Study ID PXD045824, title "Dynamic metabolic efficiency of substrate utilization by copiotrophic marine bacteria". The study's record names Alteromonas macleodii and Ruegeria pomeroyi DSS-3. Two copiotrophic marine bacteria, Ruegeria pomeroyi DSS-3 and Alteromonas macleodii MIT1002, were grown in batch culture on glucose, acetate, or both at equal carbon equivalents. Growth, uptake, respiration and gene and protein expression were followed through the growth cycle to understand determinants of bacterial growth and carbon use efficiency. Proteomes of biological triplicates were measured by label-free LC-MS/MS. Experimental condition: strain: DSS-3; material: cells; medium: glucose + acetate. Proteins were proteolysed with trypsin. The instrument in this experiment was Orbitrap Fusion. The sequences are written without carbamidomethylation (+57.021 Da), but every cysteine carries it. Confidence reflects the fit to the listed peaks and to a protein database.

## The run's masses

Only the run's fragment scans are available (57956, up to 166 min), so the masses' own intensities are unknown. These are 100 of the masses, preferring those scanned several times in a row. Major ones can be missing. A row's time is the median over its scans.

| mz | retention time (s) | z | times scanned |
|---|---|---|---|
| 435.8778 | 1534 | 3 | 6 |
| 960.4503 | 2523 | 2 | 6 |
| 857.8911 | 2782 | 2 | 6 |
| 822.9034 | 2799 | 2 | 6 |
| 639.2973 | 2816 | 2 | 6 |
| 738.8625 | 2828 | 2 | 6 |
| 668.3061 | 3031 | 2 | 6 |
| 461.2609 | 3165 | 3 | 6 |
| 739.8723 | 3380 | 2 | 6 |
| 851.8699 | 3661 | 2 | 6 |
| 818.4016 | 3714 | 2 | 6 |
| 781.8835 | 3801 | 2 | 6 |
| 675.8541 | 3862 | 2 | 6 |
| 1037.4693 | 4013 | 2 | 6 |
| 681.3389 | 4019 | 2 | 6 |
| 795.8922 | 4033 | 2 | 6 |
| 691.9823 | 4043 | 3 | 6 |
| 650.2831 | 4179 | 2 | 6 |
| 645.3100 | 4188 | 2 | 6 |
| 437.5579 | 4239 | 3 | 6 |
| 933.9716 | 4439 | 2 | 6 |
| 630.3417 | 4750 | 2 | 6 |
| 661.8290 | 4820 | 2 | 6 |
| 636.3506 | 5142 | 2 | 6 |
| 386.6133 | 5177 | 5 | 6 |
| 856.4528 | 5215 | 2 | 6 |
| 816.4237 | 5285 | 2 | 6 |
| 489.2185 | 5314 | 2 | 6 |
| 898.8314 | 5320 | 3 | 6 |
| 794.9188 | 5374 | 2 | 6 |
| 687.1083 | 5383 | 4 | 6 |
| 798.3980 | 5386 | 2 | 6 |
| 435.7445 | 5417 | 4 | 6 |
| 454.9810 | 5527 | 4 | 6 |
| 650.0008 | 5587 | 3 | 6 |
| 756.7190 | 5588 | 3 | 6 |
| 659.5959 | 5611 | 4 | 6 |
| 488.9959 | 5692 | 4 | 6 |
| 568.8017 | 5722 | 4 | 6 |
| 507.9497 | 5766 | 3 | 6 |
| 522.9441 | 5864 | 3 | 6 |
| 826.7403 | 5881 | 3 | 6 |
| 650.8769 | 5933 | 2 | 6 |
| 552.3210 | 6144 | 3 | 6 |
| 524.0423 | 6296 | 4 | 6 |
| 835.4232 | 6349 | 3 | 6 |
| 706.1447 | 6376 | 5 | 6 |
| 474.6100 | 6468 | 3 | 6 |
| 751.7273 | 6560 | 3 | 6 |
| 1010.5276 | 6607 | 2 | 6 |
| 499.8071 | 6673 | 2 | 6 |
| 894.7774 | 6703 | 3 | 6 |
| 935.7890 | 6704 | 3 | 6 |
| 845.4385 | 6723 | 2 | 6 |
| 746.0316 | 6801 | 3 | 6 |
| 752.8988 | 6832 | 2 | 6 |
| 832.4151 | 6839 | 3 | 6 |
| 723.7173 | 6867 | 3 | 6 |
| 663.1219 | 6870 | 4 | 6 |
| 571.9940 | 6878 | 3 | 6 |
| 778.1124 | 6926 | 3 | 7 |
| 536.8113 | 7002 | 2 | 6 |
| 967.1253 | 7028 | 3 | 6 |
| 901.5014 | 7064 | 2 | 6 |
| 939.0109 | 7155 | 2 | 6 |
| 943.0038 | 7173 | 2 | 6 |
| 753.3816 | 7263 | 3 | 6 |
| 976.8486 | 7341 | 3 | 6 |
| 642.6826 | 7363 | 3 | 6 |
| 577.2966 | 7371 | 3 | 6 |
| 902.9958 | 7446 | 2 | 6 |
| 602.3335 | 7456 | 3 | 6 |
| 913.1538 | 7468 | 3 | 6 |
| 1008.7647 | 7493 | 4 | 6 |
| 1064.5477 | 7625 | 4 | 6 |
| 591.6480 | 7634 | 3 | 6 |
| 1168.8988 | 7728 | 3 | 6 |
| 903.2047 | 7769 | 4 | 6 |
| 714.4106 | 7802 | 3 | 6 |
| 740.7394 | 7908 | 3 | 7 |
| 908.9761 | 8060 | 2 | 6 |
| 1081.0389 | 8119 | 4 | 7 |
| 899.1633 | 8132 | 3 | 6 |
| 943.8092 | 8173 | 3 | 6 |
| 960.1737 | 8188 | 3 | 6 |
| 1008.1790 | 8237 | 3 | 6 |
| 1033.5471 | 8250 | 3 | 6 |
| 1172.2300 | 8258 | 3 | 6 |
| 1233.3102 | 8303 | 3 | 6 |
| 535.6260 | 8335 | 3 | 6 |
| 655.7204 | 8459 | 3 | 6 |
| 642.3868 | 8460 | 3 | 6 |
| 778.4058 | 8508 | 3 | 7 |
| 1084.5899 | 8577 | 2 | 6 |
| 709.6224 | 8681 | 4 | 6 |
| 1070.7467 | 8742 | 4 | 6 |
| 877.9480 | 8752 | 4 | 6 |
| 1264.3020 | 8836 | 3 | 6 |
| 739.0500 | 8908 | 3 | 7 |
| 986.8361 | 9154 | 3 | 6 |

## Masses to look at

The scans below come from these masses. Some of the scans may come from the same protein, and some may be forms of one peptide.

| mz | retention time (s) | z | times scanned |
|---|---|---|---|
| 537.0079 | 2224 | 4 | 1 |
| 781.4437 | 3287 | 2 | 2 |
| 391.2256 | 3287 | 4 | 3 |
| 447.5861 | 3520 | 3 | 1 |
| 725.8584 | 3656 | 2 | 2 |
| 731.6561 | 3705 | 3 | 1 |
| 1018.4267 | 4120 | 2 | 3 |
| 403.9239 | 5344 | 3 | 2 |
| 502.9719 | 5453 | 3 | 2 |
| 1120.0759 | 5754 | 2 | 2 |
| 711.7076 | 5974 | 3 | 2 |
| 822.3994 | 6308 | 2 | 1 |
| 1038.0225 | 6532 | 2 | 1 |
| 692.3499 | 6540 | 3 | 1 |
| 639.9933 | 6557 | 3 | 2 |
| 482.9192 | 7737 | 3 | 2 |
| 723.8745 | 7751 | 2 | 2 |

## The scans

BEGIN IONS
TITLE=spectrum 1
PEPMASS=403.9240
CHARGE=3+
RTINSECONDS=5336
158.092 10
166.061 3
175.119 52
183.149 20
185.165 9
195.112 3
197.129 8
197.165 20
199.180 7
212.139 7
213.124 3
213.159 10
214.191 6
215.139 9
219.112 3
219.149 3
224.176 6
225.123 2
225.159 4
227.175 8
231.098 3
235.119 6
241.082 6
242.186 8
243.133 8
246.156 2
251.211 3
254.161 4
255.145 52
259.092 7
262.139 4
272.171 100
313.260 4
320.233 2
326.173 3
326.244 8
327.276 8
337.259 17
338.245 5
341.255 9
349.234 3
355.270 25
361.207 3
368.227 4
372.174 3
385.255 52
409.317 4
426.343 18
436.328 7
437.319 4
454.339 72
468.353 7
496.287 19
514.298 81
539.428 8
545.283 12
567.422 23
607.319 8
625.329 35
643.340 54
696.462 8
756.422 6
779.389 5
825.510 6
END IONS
Ranking:
1) KLIVLEELPR (near certain)
Protein: Long-chain-fatty-acid--CoA ligase, putative (SPOA0282, Q5LKU7)
Assigned peaks: 158.092 y1-NH3; 175.119 y1; 185.165 internal-IV-CO; 199.180 internal-LI-CO; 213.159 internal-IV; 214.191 a2; 215.139 internal-LE-CO; 224.176 b2-H2O; 225.123 internal-LE-H2O; 225.159 b2-NH3; 227.175 internal-LI; 231.098 internal-EE-CO; 241.082 internal-EE-H2O; 242.186 b2; 243.133 internal-LE; 254.161 y2-H2O; 255.145 y2-NH3; 259.092 internal-EE; 272.171 y2; 326.244 internal-LIV; 327.276 a3; 337.259 b3-H2O; 338.245 b3-NH3; 355.270 b3; 368.227 y3-NH3; 372.174 internal-LEE; 385.255 y3; 426.343 a4; 436.328 b4-H2O; 454.339 b4; 496.287 y4-H2O; 514.298 y4; 539.428 a5; 567.422 b5; 625.329 y5-H2O; 643.340 y5; 696.462 b6; 756.422 y6; 825.510 b7

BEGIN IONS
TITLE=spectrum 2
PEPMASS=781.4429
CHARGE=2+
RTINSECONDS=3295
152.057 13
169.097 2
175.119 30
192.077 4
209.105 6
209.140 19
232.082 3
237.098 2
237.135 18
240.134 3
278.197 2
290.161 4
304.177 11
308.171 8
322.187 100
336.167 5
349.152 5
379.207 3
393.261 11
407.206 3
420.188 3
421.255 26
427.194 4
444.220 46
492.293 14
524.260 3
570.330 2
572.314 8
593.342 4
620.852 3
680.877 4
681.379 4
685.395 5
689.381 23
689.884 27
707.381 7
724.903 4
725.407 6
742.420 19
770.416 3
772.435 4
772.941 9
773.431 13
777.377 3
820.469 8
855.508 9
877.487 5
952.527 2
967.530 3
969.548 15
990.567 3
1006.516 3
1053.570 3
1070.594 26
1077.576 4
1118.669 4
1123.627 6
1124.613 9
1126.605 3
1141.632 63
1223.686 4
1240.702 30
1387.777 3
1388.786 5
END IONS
Ranking:
1) LAHVATNLGLKPGDR (near certain)
Protein: Long-chain-fatty-acid--CoA ligase, putative (SPOA0282, Q5LKU7)
Assigned peaks: 175.119 y1; 209.105 internal-AH; 209.140 internal-HV-CO; 237.135 internal-HV; 304.177 b3-H2O; 308.171 internal-AHV; 322.187 b3; 379.207 internal-AHVA; 393.261 a4; 421.255 b4; 427.194 y4-NH3; 444.220 y4; 492.293 b5; 572.314 y5; 593.342 b6; 620.852 y12 2+; 680.877 y13-NH3 2+; 681.379 y13-NH3 2+ iso1; 685.395 y6; 689.381 y13 2+; 689.884 y13 2+ iso1; 707.381 b7; 724.903 y14 2+; 725.407 y14 2+ iso1; 742.420 y7; 772.435 parent-H2O 2+; 820.469 b8; 855.508 y8; 877.487 b9; 952.527 y9-NH3; 969.548 y9; 990.567 b10; 1053.570 y10-NH3; 1070.594 y10; 1118.669 b11; 1123.627 y11-H2O; 1124.613 y11-NH3; 1141.632 y11; 1223.686 y12-NH3; 1240.702 y12; 1387.777 b14

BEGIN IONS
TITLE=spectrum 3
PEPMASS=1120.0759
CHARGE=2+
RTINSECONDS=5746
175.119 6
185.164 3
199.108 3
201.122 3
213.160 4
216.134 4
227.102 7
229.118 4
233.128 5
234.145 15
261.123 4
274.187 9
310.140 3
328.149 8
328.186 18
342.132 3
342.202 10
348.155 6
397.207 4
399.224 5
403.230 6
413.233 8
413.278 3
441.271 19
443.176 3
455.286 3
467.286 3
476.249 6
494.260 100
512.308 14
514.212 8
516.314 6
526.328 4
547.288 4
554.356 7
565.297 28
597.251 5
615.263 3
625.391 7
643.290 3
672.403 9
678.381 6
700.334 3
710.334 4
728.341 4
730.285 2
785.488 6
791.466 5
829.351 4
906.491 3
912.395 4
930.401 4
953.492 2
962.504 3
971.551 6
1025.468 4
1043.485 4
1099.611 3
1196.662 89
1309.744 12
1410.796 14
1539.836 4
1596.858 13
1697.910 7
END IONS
Ranking:
1) VTDPETGETLPQGEIGVIEVR (near certain)
Protein: Long-chain-fatty-acid--CoA ligase, putative (SPOA0282, Q5LKU7)
Assigned peaks: 175.119 y1; 201.122 b2; 274.187 y2; 310.140 internal-PET-H2O; 328.149 internal-PET; 342.132 internal-DPE; 342.202 internal-VIE; 399.224 internal-EIGV; 403.230 y3; 441.271 internal-VIEV; 443.176 internal-TDPE; 514.212 internal-PETGE; 516.314 y4; 615.263 internal-PETGET; 643.290 b6; 672.403 y6; 785.488 y7; 829.351 b8; 912.395 b9-H2O; 930.401 b9; 953.492 y18-H2O 2+; 962.504 y18 2+; 971.551 y9; 1025.468 b10-H2O; 1043.485 b10; 1099.611 y10; 1196.662 y11; 1309.744 y12; 1410.796 y13; 1539.836 y14; 1596.858 y15; 1697.910 y16

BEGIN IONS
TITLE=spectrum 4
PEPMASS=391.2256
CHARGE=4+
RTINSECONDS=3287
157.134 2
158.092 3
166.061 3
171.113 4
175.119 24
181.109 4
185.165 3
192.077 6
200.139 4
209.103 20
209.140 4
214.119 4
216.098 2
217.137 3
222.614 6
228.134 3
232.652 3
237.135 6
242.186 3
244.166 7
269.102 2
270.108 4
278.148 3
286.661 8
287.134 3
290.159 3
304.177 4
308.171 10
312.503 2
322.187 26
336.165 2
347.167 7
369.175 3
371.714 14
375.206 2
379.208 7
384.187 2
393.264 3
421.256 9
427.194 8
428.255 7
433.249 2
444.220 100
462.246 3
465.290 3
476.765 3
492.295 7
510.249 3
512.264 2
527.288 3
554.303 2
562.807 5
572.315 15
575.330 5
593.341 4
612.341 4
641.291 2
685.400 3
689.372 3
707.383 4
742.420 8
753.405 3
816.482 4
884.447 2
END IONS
Same neutral mass as scan 2, at another charge and at about the same time. Recurring here: that scan's b5, b6, b7, y1, y4, y5, y6 and y7.
Ranking:
1) LAHVATNLGLKPGDR (near certain)
Protein: Long-chain-fatty-acid--CoA ligase, putative (SPOA0282, Q5LKU7)
Assigned peaks: 157.134 a2; 158.092 y1-NH3; 171.113 internal-VA; 175.119 y1; 181.109 internal-AH-CO; 200.139 internal-NL-CO; 209.103 internal-AH; 209.140 internal-HV-CO; 216.098 internal-TN; 222.614 y4 2+; 228.134 internal-NL; 237.135 internal-HV; 242.186 internal-LK; 270.108 internal-PGD; 278.148 y5-NH3 2+; 286.661 y5 2+; 287.134 internal-ATN; 304.177 b3-H2O; 308.171 internal-AHV; 322.187 b3; 347.167 y3; 371.714 y7 2+; 379.208 internal-AHVA; 393.264 a4; 421.256 b4; 427.194 y4-NH3; 428.255 y8 2+; 444.220 y4; 476.765 y9-NH3 2+; 492.295 b5; 527.288 y10-NH3 2+; 554.303 y5-H2O; 562.807 y11-NH3 2+; 572.315 y5; 575.330 b6-H2O; 593.341 b6; 612.341 y12-NH3 2+; 685.400 y6; 707.383 b7; 742.420 y7

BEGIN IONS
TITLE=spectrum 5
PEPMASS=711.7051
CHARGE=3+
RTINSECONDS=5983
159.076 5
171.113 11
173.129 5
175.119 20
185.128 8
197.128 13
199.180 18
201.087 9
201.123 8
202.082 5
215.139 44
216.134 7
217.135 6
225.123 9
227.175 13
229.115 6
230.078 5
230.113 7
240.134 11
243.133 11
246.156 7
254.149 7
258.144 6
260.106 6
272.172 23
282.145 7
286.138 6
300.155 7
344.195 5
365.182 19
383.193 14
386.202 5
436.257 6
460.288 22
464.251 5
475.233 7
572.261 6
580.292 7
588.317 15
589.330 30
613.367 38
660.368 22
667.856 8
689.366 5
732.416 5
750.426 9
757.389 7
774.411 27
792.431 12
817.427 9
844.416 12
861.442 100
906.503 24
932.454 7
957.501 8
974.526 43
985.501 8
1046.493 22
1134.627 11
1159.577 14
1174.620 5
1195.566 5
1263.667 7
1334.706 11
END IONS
Ranking:
1) SKGAMLTQDNLLSNAETLAR (near certain)
Protein: Long-chain-fatty-acid--CoA ligase, putative (SPOA0282, Q5LKU7)
Assigned peaks: 173.129 internal-LS-CO; 175.119 y1; 185.128 internal-LA; 197.128 internal-LT-H2O; 199.180 internal-LL-CO; 201.087 internal-AE; 201.123 internal-LS; 202.082 internal-SN; 215.139 internal-LT; 216.134 b2; 227.175 internal-LL; 229.115 b5-H2O 2+; 230.078 internal-DN; 230.113 internal-TQ; 246.156 y2; 260.106 internal-GAM; 344.195 b4; 386.202 internal-LSNA; 460.288 y4; 475.233 b5; 580.292 b11 2+; 588.317 b6; 589.330 y5; 660.368 y6; 689.366 b7; 757.389 y7-NH3; 774.411 y7; 817.427 b8; 844.416 y8-NH3; 861.442 y8; 932.454 b9; 957.501 y9-NH3; 974.526 y9; 1046.493 b10; 1159.577 b11
Likely also present: EIGTVEGIAEGDVLHPLQQK, 3+, precursor 711.71. Ions: 243.133 b2; 300.155 b3; 613.367 y5; 750.426 y6; 1134.627 y10; 1263.667 y11; 1334.706 y12

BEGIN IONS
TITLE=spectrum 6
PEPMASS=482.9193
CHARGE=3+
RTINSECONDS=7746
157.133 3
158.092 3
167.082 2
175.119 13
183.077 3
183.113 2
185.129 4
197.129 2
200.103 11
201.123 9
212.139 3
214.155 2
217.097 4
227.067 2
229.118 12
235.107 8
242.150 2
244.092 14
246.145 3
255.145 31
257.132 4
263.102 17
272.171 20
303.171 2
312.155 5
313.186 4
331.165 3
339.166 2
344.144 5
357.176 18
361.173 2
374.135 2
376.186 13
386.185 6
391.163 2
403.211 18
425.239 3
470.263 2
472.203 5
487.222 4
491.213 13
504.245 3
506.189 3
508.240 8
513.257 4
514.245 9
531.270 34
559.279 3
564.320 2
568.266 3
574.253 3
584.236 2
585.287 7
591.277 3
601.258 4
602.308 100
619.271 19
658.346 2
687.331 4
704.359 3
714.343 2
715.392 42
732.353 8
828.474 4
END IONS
Ranking:
1) FDLDQIIAQMPR (near certain)
Protein: Long-chain-fatty-acid--CoA ligase, putative (SPOA0282, Q5LKU7)
Assigned peaks: 157.133 internal-IA-CO; 158.092 y1-NH3; 175.119 y1; 185.129 internal-IA; 200.103 internal-AQ; 201.123 internal-DL-CO; 214.155 internal-QI-CO; 229.118 internal-DL; 235.107 a2; 242.150 internal-QI; 244.092 internal-DQ; 255.145 y2-NH3; 263.102 b2; 272.171 y2; 313.186 internal-IAQ; 344.144 internal-DLD; 357.176 internal-LDQ; 376.186 b3; 386.185 y3-NH3; 403.211 y3; 470.263 internal-LDQI; 472.203 internal-DLDQ; 491.213 b4; 513.257 y4-H2O; 514.245 y4-NH3; 531.270 y4; 591.277 a5; 601.258 b5-H2O; 602.308 y5; 619.271 b5; 704.359 a6; 714.343 b6-H2O; 715.392 y6; 732.353 b6; 828.474 y7

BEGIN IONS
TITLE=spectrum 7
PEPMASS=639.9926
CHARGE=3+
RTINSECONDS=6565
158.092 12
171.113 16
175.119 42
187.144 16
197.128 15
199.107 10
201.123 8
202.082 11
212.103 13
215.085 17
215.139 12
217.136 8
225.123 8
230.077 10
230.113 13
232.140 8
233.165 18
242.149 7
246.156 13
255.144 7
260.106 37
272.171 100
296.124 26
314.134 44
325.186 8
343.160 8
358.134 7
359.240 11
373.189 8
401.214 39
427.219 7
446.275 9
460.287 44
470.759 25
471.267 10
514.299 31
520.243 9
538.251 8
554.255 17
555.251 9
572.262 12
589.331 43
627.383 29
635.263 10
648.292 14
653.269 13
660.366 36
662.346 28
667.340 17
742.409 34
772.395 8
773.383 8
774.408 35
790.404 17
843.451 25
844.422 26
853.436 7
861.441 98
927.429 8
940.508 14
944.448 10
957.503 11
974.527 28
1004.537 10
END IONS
Relative to scan 5, the neutral mass is about 215.14 Da lighter. The peaks in common include scan 5's y1, y2, y4, y5, y6, y7, y8 and y9. Moved by the same mass: scan 5's b6 to 373.189 (b4 here), b11 to 944.448 (b9 here).
Ranking:
1) GAMLTQDNLLSNAETLAR (near certain)
Protein: Long-chain-fatty-acid--CoA ligase, putative (SPOA0282, Q5LKU7)
Assigned peaks: 158.092 y1-NH3; 175.119 y1; 246.156 y2; 260.106 b3; 343.160 internal-DNL; 358.134 internal-QDN; 359.240 y3; 373.189 b4; 460.287 y4; 589.331 y5; 660.366 y6; 774.408 y7; 844.422 y8-NH3; 861.441 y8; 927.429 b9-NH3; 944.448 b9; 957.503 y9-NH3; 974.527 y9
Likely also present: FLPNLNDVTLQSETLGR, 3+, precursor 639.67. Ions: 232.140 y2; 446.275 y4; 662.346 y6; 790.404 y7; 1004.537 y9

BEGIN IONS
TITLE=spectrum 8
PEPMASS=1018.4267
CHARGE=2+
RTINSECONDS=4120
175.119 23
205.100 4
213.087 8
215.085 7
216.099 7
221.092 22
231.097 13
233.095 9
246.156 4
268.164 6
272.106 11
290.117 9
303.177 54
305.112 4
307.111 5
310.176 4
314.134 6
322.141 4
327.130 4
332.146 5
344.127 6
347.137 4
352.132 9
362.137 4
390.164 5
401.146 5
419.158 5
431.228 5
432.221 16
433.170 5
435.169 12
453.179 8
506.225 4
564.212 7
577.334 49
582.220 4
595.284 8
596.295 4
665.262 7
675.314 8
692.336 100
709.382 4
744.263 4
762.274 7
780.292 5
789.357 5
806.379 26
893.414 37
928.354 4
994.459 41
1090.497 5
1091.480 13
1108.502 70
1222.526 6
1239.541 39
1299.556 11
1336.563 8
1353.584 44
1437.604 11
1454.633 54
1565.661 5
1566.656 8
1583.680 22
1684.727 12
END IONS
Ranking:
1) YGMTETNMNTSNPYEGAR (near certain)
Protein: Long-chain-fatty-acid--CoA ligase, putative (SPOA0282, Q5LKU7)
Assigned peaks: 175.119 y1; 205.100 internal-MT-CO; 213.087 internal-TE-H2O; 215.085 internal-MT-H2O; 216.099 internal-TN; 221.092 b2; 231.097 internal-TE; 233.095 internal-MT; 246.156 y2; 272.106 internal-GMT-H2O; 290.117 internal-GMT; 303.177 y3; 314.134 internal-TET-H2O; 332.146 internal-TET; 344.127 internal-MTE-H2O; 347.137 internal-TNM; 352.132 b3; 362.137 internal-MTE; 390.164 internal-PYE; 419.158 internal-GMTE; 432.221 y4; 435.169 b4-H2O; 453.179 b4; 564.212 b5-H2O; 582.220 b5; 595.284 y5; 665.262 b6-H2O; 675.314 y6-NH3; 692.336 y6; 780.292 b7-NH3; 789.357 y7-NH3; 806.379 y7; 893.414 y8; 928.354 b8; 994.459 y9; 1090.497 y10-H2O; 1091.480 y10-NH3; 1108.502 y10; 1222.526 y11-NH3; 1239.541 y11; 1336.563 y12-NH3; 1353.584 y12; 1437.604 y13-NH3; 1454.633 y13; 1565.661 y14-H2O; 1566.656 y14-NH3; 1583.680 y14; 1684.727 y15

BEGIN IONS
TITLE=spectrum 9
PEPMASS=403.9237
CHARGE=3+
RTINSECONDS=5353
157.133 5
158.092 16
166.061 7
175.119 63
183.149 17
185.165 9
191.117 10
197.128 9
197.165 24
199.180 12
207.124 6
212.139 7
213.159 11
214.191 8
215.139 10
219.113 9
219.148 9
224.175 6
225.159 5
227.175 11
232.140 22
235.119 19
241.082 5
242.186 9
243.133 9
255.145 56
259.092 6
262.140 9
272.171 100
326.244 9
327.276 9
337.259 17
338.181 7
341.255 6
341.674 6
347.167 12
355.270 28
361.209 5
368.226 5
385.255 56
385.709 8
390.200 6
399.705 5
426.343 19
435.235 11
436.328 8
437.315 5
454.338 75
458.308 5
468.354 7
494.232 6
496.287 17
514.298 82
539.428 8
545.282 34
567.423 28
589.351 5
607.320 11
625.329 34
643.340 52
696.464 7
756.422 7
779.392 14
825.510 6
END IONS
Same precursor as scan 1 and at about the same time. Recurring here: that scan's b6, b7, y1, y2, y3, y4, y5 and y6.
Ranking:
1) KLIVLEELPR (near certain)
Protein: Long-chain-fatty-acid--CoA ligase, putative (SPOA0282, Q5LKU7)
Assigned peaks: 158.092 y1-NH3; 175.119 y1; 185.165 internal-IV-CO; 199.180 internal-LI-CO; 213.159 internal-IV; 214.191 a2; 215.139 internal-LE-CO; 224.175 b2-H2O; 225.159 b2-NH3; 227.175 internal-LI; 241.082 internal-EE-H2O; 242.186 b2; 243.133 internal-LE; 255.145 y2-NH3; 259.092 internal-EE; 272.171 y2; 326.244 internal-LIV; 327.276 a3; 337.259 b3-H2O; 355.270 b3; 368.226 y3-NH3; 385.255 y3; 426.343 a4; 436.328 b4-H2O; 437.315 b4-NH3; 454.338 b4; 496.287 y4-H2O; 514.298 y4; 539.428 a5; 567.423 b5; 625.329 y5-H2O; 643.340 y5; 696.464 b6; 756.422 y6; 825.510 b7

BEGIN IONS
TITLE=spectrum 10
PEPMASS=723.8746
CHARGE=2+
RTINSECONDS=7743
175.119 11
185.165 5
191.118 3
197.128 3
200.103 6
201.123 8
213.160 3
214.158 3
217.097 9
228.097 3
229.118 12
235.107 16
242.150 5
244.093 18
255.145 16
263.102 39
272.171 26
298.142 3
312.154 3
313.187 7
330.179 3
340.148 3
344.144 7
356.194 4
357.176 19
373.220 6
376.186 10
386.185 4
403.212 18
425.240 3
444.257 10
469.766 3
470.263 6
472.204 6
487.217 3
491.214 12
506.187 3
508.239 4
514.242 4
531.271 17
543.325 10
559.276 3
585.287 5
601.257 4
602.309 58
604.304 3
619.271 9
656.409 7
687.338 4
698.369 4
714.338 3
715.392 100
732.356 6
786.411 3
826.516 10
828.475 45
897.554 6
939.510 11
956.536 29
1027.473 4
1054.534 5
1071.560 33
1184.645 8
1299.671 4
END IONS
Same neutral mass as scan 6, at another charge and at about the same time. The peaks in common include that scan's b6, y1, y2, y3, y4, y5, y6 and y7.
Ranking:
1) FDLDQIIAQMPR (near certain)
Protein: Long-chain-fatty-acid--CoA ligase, putative (SPOA0282, Q5LKU7)
Assigned peaks: 175.119 y1; 200.103 internal-AQ; 201.123 internal-DL-CO; 229.118 internal-DL; 235.107 a2; 242.150 internal-QI; 244.093 internal-DQ; 255.145 y2-NH3; 263.102 b2; 272.171 y2; 313.187 internal-IAQ; 344.144 internal-DLD; 357.176 internal-LDQ; 376.186 b3; 386.185 y3-NH3; 403.212 y3; 470.263 internal-LDQI; 472.204 internal-DLDQ; 491.214 b4; 514.242 y4-NH3; 531.271 y4; 585.287 y5-NH3; 601.257 b5-H2O; 602.309 y5; 619.271 b5; 698.369 y6-NH3; 714.338 b6-H2O; 715.392 y6; 732.356 b6; 828.475 y7; 939.510 y8-NH3; 956.536 y8; 1054.534 y9-NH3; 1071.560 y9; 1184.645 y10; 1299.671 y11
Likely also present: SSAQVDPAEAAMLAGLLVAPTR, 3+, precursor 723.38. Ions: 373.220 y3; 444.257 y4; 543.325 y5; 656.409 y6; 826.516 y8; 897.554 y9; 1027.473 b11

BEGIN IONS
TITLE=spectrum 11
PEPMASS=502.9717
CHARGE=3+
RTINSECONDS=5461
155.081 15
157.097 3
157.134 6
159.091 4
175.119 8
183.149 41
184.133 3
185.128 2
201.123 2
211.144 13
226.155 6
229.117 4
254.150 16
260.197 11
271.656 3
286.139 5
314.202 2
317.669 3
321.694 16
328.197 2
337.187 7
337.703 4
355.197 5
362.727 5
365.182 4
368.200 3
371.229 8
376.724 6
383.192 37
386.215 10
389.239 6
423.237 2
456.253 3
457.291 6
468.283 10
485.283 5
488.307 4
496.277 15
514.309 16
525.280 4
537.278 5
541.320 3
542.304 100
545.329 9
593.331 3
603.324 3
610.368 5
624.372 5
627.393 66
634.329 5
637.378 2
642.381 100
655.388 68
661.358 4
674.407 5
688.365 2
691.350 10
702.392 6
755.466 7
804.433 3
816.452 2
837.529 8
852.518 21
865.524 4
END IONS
Ranking:
1) RAGTVGLPLPGVELK (near certain)
Protein: Long-chain-fatty-acid--CoA ligase, putative (SPOA0282, Q5LKU7)
Assigned peaks: 155.081 internal-PG; 157.097 internal-VG; 183.149 internal-LP-CO; 201.123 internal-TV; 211.144 internal-LP; 229.117 internal-VE; 254.150 internal-PGV; 260.197 y2; 271.656 b6 2+; 286.139 internal-GVE; 321.694 y6 2+; 328.197 b7 2+; 368.200 b4-H2O; 371.229 y3-H2O; 376.724 b8 2+; 383.192 internal-PGVE; 386.215 b4; 389.239 y3; 457.291 a5; 485.283 b5; 488.307 y4; 496.277 internal-PGVEL; 514.309 a6; 525.280 b6-NH3; 542.304 b6; 545.329 y5; 593.331 internal-PLPGVE; 624.372 y6-H2O; 627.393 a7; 637.378 b7-H2O; 642.381 y6; 655.388 b7; 755.466 y7; 837.529 a9; 852.518 y8; 865.524 b9
Likely also present: AIDRFVIGPNTFR, 3+, precursor 502.61. Ions: 175.119 y1; 185.128 b2; 423.237 y3; 456.253 b4; 537.278 y4; 603.324 b5; 634.329 y5; 691.350 y6; 702.392 b6; 804.433 y7

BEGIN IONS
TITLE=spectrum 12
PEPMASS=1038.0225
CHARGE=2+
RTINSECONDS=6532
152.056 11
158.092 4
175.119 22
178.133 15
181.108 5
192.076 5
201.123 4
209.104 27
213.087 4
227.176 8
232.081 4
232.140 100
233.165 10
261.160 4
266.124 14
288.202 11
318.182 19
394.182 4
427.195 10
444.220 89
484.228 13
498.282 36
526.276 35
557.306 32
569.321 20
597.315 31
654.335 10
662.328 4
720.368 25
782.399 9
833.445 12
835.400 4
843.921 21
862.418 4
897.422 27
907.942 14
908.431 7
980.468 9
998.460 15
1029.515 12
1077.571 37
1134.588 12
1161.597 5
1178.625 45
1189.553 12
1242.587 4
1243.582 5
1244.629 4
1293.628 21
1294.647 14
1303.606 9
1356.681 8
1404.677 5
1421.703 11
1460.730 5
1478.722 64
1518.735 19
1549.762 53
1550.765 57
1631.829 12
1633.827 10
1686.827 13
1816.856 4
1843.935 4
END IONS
Ranking:
1) LFGAHAGQDTPFLYLPDGR (near certain)
Protein: Long-chain-fatty-acid--CoA ligase, putative (SPOA0282, Q5LKU7)
Assigned peaks: 158.092 y1-NH3; 175.119 y1; 181.108 internal-AH-CO; 209.104 internal-AH; 213.087 internal-PD; 232.140 y2; 233.165 a2; 261.160 b2; 266.124 internal-GAH; 318.182 b3; 394.182 internal-HAGQ; 427.195 y4-NH3; 444.220 y4; 498.282 a5; 526.276 b5; 557.306 y5; 569.321 a6; 597.315 b6; 654.335 b7; 720.368 y6; 782.399 b8; 833.445 y7; 835.400 y15-NH3 2+; 843.921 y15 2+; 897.422 b9; 907.942 y17 2+; 980.468 b10-H2O; 998.460 b10; 1029.515 parent-NH3 2+; 1077.571 y9; 1161.597 y10-NH3; 1178.625 y10; 1242.587 b12; 1243.582 b12 iso1; 1404.677 y12-NH3; 1421.703 y12; 1460.730 y13-H2O; 1478.722 y13; 1518.735 b14; 1549.762 y14; 1550.765 y14 iso1; 1631.829 b15; 1686.827 y15

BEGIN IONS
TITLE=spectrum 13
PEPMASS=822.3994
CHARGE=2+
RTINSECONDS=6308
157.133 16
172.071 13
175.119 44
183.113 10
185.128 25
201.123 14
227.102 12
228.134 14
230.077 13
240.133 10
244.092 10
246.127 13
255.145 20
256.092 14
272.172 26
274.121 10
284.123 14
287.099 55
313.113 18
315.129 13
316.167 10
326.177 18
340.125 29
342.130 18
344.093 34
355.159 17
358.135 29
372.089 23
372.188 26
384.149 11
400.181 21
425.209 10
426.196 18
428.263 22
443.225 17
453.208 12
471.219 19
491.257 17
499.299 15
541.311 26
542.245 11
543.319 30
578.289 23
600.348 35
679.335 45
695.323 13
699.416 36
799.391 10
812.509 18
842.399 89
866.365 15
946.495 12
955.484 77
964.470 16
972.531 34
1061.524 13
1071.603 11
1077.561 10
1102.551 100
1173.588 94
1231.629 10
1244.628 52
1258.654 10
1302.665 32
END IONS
Ranking:
1) GGGDLAAFLYTSGTTGR (very likely)
Protein: Long-chain-fatty-acid--CoA ligase, putative (SPOA0282, Q5LKU7)
Assigned peaks: 157.133 internal-LA-CO; 172.071 b3; 175.119 y1; 185.128 internal-LA; 230.077 internal-GGD; 287.099 b4; 372.188 a5; 400.181 b5; 443.225 a6; 453.208 b6-H2O; 471.219 b6; 491.257 y5; 578.289 y6; 679.335 y7; 842.399 y8; 955.484 y9; 1102.551 y10; 1173.588 y11; 1244.628 y12
Likely also present: LKGTQSYADIAGADVCIVTAGVPR, 3+, precursor 821.43. Ions: 272.172 y2; 428.263 y4; 499.299 y5; 600.348 y6; 699.416 y7; 964.470 b9; 972.531 y9; 1071.603 y10; 1077.561 b10

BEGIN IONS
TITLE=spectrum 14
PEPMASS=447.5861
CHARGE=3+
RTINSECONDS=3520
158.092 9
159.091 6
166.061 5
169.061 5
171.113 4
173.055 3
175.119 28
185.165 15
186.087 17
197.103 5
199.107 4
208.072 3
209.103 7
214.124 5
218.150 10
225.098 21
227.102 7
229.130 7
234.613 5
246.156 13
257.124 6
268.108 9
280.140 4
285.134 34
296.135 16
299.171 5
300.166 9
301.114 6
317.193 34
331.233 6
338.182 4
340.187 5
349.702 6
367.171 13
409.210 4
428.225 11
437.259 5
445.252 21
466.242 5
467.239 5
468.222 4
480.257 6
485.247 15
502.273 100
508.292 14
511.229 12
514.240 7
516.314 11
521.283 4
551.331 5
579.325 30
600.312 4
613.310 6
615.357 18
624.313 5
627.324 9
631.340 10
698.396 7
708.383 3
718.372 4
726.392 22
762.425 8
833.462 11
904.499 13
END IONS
Ranking:
1) VISHAAFLGQAAR (near certain)
Protein: Long-chain-fatty-acid--CoA ligase, putative (SPOA0282, Q5LKU7)
Assigned peaks: 158.092 y1-NH3; 171.113 internal-LG; 175.119 y1; 185.165 a2; 186.087 internal-GQ; 197.103 internal-SH-CO; 209.103 internal-HA; 225.098 internal-SH; 229.130 y2-NH3; 246.156 y2; 257.124 internal-GQA; 280.140 internal-HAA; 296.135 internal-SHA; 299.171 internal-LGQ; 300.166 y3-NH3; 317.193 y3; 338.182 internal-ISH; 367.171 internal-SHAA; 428.225 y4-NH3; 445.252 y4; 485.247 y5-NH3; 502.273 y5; 508.292 b5; 521.283 y10 2+; 551.331 a6; 579.325 b6; 615.357 y6; 698.396 a7; 708.383 b7-H2O; 726.392 b7; 762.425 y7; 833.462 y8; 904.499 y9
Likely also present: FHPELSDGQIAK, 3+, precursor 447.90. Ions: 218.150 y2; 285.134 b2; 331.233 y3; 511.229 b4; 516.314 y5; 624.313 b5; 631.340 y6; 718.372 y7

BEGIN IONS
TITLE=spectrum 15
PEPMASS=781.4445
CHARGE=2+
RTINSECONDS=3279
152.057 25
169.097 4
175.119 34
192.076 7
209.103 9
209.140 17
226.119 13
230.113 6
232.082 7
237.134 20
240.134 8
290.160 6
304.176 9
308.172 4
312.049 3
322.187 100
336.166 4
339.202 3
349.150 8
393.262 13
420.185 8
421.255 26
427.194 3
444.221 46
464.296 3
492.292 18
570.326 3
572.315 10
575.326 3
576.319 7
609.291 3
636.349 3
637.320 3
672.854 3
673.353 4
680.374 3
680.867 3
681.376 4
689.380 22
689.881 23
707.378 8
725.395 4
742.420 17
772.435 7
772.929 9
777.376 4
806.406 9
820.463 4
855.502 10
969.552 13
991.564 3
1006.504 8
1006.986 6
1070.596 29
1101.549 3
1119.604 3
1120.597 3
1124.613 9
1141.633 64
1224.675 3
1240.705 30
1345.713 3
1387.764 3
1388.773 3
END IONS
The same neutral mass as scan 4, in a different charge state and at about the same time. Shared peaks include that scan's b3, b4, b5, b7, y1, y4, y5 and y7.
Ranking:
1) LAHVATNLGLKPGDR (near certain)
Protein: Long-chain-fatty-acid--CoA ligase, putative (SPOA0282, Q5LKU7)
Assigned peaks: 175.119 y1; 209.103 internal-AH; 209.140 internal-HV-CO; 237.134 internal-HV; 304.176 b3-H2O; 308.172 internal-AHV; 322.187 b3; 393.262 a4; 421.255 b4; 427.194 y4-NH3; 444.221 y4; 464.296 a5; 492.292 b5; 572.315 y5; 575.326 b6-H2O; 680.374 y13-H2O 2+; 680.867 y13-NH3 2+; 689.380 y13 2+; 689.881 y13 2+ iso1; 707.378 b7; 725.395 y7-NH3; 742.420 y7; 772.435 parent-H2O 2+; 772.929 parent-NH3 2+; 820.463 b8; 855.502 y8; 969.552 y9; 1070.596 y10; 1124.613 y11-NH3; 1141.633 y11; 1240.705 y12; 1387.764 b14; 1388.773 b14 iso1

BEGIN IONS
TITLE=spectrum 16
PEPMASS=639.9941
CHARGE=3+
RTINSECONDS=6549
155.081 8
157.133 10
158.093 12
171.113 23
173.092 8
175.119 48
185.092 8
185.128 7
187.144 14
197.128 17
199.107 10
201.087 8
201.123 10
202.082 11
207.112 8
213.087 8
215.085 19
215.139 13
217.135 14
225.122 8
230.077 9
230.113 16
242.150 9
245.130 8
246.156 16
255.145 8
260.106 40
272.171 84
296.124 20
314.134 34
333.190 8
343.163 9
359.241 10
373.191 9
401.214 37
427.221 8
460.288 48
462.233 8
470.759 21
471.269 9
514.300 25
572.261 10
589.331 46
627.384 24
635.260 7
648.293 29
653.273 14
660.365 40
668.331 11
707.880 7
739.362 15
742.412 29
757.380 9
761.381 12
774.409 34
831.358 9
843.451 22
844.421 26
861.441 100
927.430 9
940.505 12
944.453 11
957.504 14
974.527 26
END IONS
The same precursor as scan 7 and at about the same time. Shared peaks include that scan's y2, y3, y4, y5, y6, y7, y8 and y9.
Ranking:
1) GAMLTQDNLLSNAETLAR (near certain)
Protein: Long-chain-fatty-acid--CoA ligase, putative (SPOA0282, Q5LKU7)
Assigned peaks: 157.133 internal-LA-CO; 158.093 y1-NH3; 173.092 internal-AE-CO; 175.119 y1; 185.128 internal-LA; 187.144 internal-LT-CO; 197.128 internal-LT-H2O; 201.087 internal-AE; 201.123 internal-LS; 202.082 internal-SN; 215.139 internal-LT; 217.135 internal-ML-CO; 230.077 internal-DN; 230.113 internal-TQ; 245.130 internal-ML; 246.156 y2; 260.106 b3; 343.163 internal-DNL; 359.241 y3; 373.191 b4; 460.288 y4; 589.331 y5; 660.365 y6; 757.380 y7-NH3; 774.409 y7; 844.421 y8-NH3; 861.441 y8; 927.430 b9-NH3; 944.453 b9; 957.504 y9-NH3; 974.527 y9

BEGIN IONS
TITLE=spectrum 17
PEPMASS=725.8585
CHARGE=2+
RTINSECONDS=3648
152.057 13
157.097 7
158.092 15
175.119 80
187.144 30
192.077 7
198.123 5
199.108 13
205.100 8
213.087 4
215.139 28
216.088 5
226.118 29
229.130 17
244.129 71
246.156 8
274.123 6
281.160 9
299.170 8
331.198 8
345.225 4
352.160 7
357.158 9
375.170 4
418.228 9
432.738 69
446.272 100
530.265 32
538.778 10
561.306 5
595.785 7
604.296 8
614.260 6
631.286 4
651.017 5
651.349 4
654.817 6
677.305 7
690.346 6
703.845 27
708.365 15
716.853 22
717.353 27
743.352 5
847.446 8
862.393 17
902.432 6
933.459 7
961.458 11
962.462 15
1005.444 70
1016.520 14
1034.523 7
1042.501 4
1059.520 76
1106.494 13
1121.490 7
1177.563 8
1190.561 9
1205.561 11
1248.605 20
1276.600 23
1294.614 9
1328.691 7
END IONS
Ranking:
1) AATMPDRFDTVAR (near certain)
Protein: Long-chain-fatty-acid--CoA ligase, putative (SPOA0282, Q5LKU7)
Assigned peaks: 158.092 y1-NH3; 175.119 y1; 213.087 internal-PD; 226.118 b3-H2O; 229.130 y2-NH3; 244.129 b3; 246.156 y2; 345.225 y3; 357.158 b4-H2O; 375.170 b4; 432.738 y7 2+; 446.272 y4; 530.265 y9-NH3 2+; 538.778 y9 2+; 595.785 y10-NH3 2+; 604.296 y10 2+; 631.286 internal-PDRFD; 654.817 y11 2+; 690.346 y12 2+; 708.365 y6; 716.853 parent-H2O 2+; 717.353 parent-NH3 2+; 743.352 b7; 847.446 y7-NH3; 962.462 y8-NH3; 1005.444 b9; 1059.520 y9-NH3; 1106.494 b10; 1177.563 a11; 1190.561 y10-NH3; 1205.561 b11; 1248.605 a12; 1276.600 b12
Likely also present: TLLCVGQGSDSPSK, 2+, precursor 724.86. Ions: 215.139 b2; 331.198 y3; 418.228 y4; 862.393 y9; 961.458 y10; 1121.490 y11

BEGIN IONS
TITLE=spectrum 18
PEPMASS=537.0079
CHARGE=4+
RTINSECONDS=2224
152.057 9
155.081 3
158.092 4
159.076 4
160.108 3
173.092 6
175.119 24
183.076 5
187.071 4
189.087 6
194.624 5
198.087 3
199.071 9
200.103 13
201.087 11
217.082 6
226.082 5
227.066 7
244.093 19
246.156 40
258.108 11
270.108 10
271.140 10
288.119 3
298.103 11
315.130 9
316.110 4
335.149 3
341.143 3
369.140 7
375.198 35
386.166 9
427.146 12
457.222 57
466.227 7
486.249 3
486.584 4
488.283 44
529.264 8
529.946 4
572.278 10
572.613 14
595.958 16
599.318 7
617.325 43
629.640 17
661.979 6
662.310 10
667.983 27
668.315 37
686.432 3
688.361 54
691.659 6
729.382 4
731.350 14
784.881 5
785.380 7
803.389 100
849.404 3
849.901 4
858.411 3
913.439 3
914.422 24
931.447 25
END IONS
Ranking: none found
Seems to contain ions of: AAQDAEIEAR, 2+, precursor 537.26. Ions: 175.119 y1; 246.156 y2; 271.140 b3; 375.198 y3; 386.166 b4; 488.283 y4; 617.325 y5; 688.361 y6; 803.389 y7; 931.447 y8

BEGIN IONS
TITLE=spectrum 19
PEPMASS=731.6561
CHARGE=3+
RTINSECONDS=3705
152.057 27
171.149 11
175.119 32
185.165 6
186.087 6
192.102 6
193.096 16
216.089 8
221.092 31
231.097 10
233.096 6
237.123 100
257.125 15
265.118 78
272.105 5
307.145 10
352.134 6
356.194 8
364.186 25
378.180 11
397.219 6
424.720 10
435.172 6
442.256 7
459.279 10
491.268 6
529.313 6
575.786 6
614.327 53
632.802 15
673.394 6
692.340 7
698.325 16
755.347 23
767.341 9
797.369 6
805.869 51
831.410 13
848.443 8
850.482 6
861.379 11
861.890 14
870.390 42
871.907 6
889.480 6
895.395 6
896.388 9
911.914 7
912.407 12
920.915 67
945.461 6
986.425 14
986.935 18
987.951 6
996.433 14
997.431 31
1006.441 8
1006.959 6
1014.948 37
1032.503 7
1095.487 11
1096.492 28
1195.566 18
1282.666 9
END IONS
Ranking:
1) YGMTETNMNTSNPYEGARR as its M+1 isotope (near certain)
Protein: Long-chain-fatty-acid--CoA ligase, putative (SPOA0282, Q5LKU7)
Assigned peaks: 175.119 y1; 193.096 a2; 221.092 b2; 231.097 internal-TE; 233.096 internal-MT; 352.134 b3; 424.720 y7 2+; 435.172 b4-H2O; 442.256 y4-NH3; 459.279 y4; 575.786 y10 2+; 632.802 y11 2+; 698.325 y12 2+; 755.347 y13 2+; 805.869 y14 2+; 831.410 y7-NH3; 848.443 y7; 861.379 y15-H2O 2+; 870.390 y15 2+; 911.914 y16-H2O 2+; 912.407 y16-NH3 2+; 920.915 y16 2+; 945.461 y8-NH3; 1006.441 y18-NH3 2+; 1014.948 y18 2+

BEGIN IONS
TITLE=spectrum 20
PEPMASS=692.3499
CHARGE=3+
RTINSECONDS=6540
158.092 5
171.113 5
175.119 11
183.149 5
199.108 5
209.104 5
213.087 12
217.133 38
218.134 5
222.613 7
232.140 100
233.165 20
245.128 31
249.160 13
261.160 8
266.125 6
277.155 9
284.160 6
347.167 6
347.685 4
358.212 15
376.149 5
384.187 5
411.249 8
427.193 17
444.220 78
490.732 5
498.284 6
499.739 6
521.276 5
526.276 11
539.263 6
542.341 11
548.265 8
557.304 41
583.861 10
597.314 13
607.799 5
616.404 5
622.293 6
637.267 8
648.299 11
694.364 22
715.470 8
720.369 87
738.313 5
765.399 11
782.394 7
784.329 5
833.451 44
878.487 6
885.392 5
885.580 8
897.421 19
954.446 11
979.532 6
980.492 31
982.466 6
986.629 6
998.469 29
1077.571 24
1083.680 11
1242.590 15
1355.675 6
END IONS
Same neutral mass as scan 12, in a different charge state and at about the same time. The peaks in common include that scan's b12, y1, y2, y4, y5, y6, y7 and y9.
Ranking:
1) LFGAHAGQDTPFLYLPDGR (near certain)
Protein: Long-chain-fatty-acid--CoA ligase, putative (SPOA0282, Q5LKU7)
Assigned peaks: 158.092 y1-NH3; 171.113 internal-TP-CO; 175.119 y1; 199.108 internal-TP; 209.104 internal-AH; 213.087 internal-PD; 217.133 internal-PF-CO; 222.613 y4 2+; 232.140 y2; 233.165 a2; 245.128 internal-PF; 249.160 internal-LY-CO; 261.160 b2; 266.125 internal-GAH; 277.155 internal-LY; 347.167 y3; 358.212 internal-PFL; 427.193 y4-NH3; 444.220 y4; 490.732 b10-H2O 2+; 498.284 a5; 499.739 b10 2+; 521.276 internal-PFLY; 526.276 b5; 539.263 b11-H2O 2+; 548.265 b11 2+; 557.304 y5; 597.314 b6; 720.369 y6; 782.394 b8; 833.451 y7; 897.421 b9; 998.469 b10; 1077.571 y9; 1242.590 b12; 1355.675 b13

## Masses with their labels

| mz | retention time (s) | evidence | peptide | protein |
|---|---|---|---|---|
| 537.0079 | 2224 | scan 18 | no label | - |
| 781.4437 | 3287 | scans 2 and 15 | LAHVATNLGLKPGDR | Long-chain-fatty-acid--CoA ligase, putative (Q5LKU7) |
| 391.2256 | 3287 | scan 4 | LAHVATNLGLKPGDR | Long-chain-fatty-acid--CoA ligase, putative (Q5LKU7) |
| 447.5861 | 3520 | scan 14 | VISHAAFLGQAAR | Long-chain-fatty-acid--CoA ligase, putative (Q5LKU7) |
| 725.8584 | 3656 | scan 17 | AATMPDRFDTVAR | Long-chain-fatty-acid--CoA ligase, putative (Q5LKU7) |
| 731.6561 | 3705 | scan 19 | YGMTETNMNTSNPYEGARR as its M+1 isotope | Long-chain-fatty-acid--CoA ligase, putative (Q5LKU7) |
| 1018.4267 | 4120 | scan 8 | YGMTETNMNTSNPYEGAR | Long-chain-fatty-acid--CoA ligase, putative (Q5LKU7) |
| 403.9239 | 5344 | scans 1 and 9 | KLIVLEELPR | Long-chain-fatty-acid--CoA ligase, putative (Q5LKU7) |
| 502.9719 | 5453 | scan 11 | RAGTVGLPLPGVELK | Long-chain-fatty-acid--CoA ligase, putative (Q5LKU7) |
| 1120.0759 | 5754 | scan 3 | VTDPETGETLPQGEIGVIEVR | Long-chain-fatty-acid--CoA ligase, putative (Q5LKU7) |
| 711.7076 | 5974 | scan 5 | SKGAMLTQDNLLSNAETLAR | Long-chain-fatty-acid--CoA ligase, putative (Q5LKU7) |
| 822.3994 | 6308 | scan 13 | GGGDLAAFLYTSGTTGR | Long-chain-fatty-acid--CoA ligase, putative (Q5LKU7) |
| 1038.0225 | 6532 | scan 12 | LFGAHAGQDTPFLYLPDGR | Long-chain-fatty-acid--CoA ligase, putative (Q5LKU7) |
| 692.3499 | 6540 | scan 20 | LFGAHAGQDTPFLYLPDGR | Long-chain-fatty-acid--CoA ligase, putative (Q5LKU7) |
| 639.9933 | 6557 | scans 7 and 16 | GAMLTQDNLLSNAETLAR | Long-chain-fatty-acid--CoA ligase, putative (Q5LKU7) |
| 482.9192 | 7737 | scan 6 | FDLDQIIAQMPR | Long-chain-fatty-acid--CoA ligase, putative (Q5LKU7) |
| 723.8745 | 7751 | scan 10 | FDLDQIIAQMPR | Long-chain-fatty-acid--CoA ligase, putative (Q5LKU7) |

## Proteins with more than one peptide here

- Scans 1, 2, 3, 4, 5, 6, 7, 8, 9, 10, 11, 12, 13, 14, 15, 16, 17, 19 and 20: 13 peptides of Long-chain-fatty-acid--CoA ligase, putative (SPOA0282, Q5LKU7). These scans cover residues 9-55, 140-189, 231-242, 300-353 and 474-483 of its 505 residues.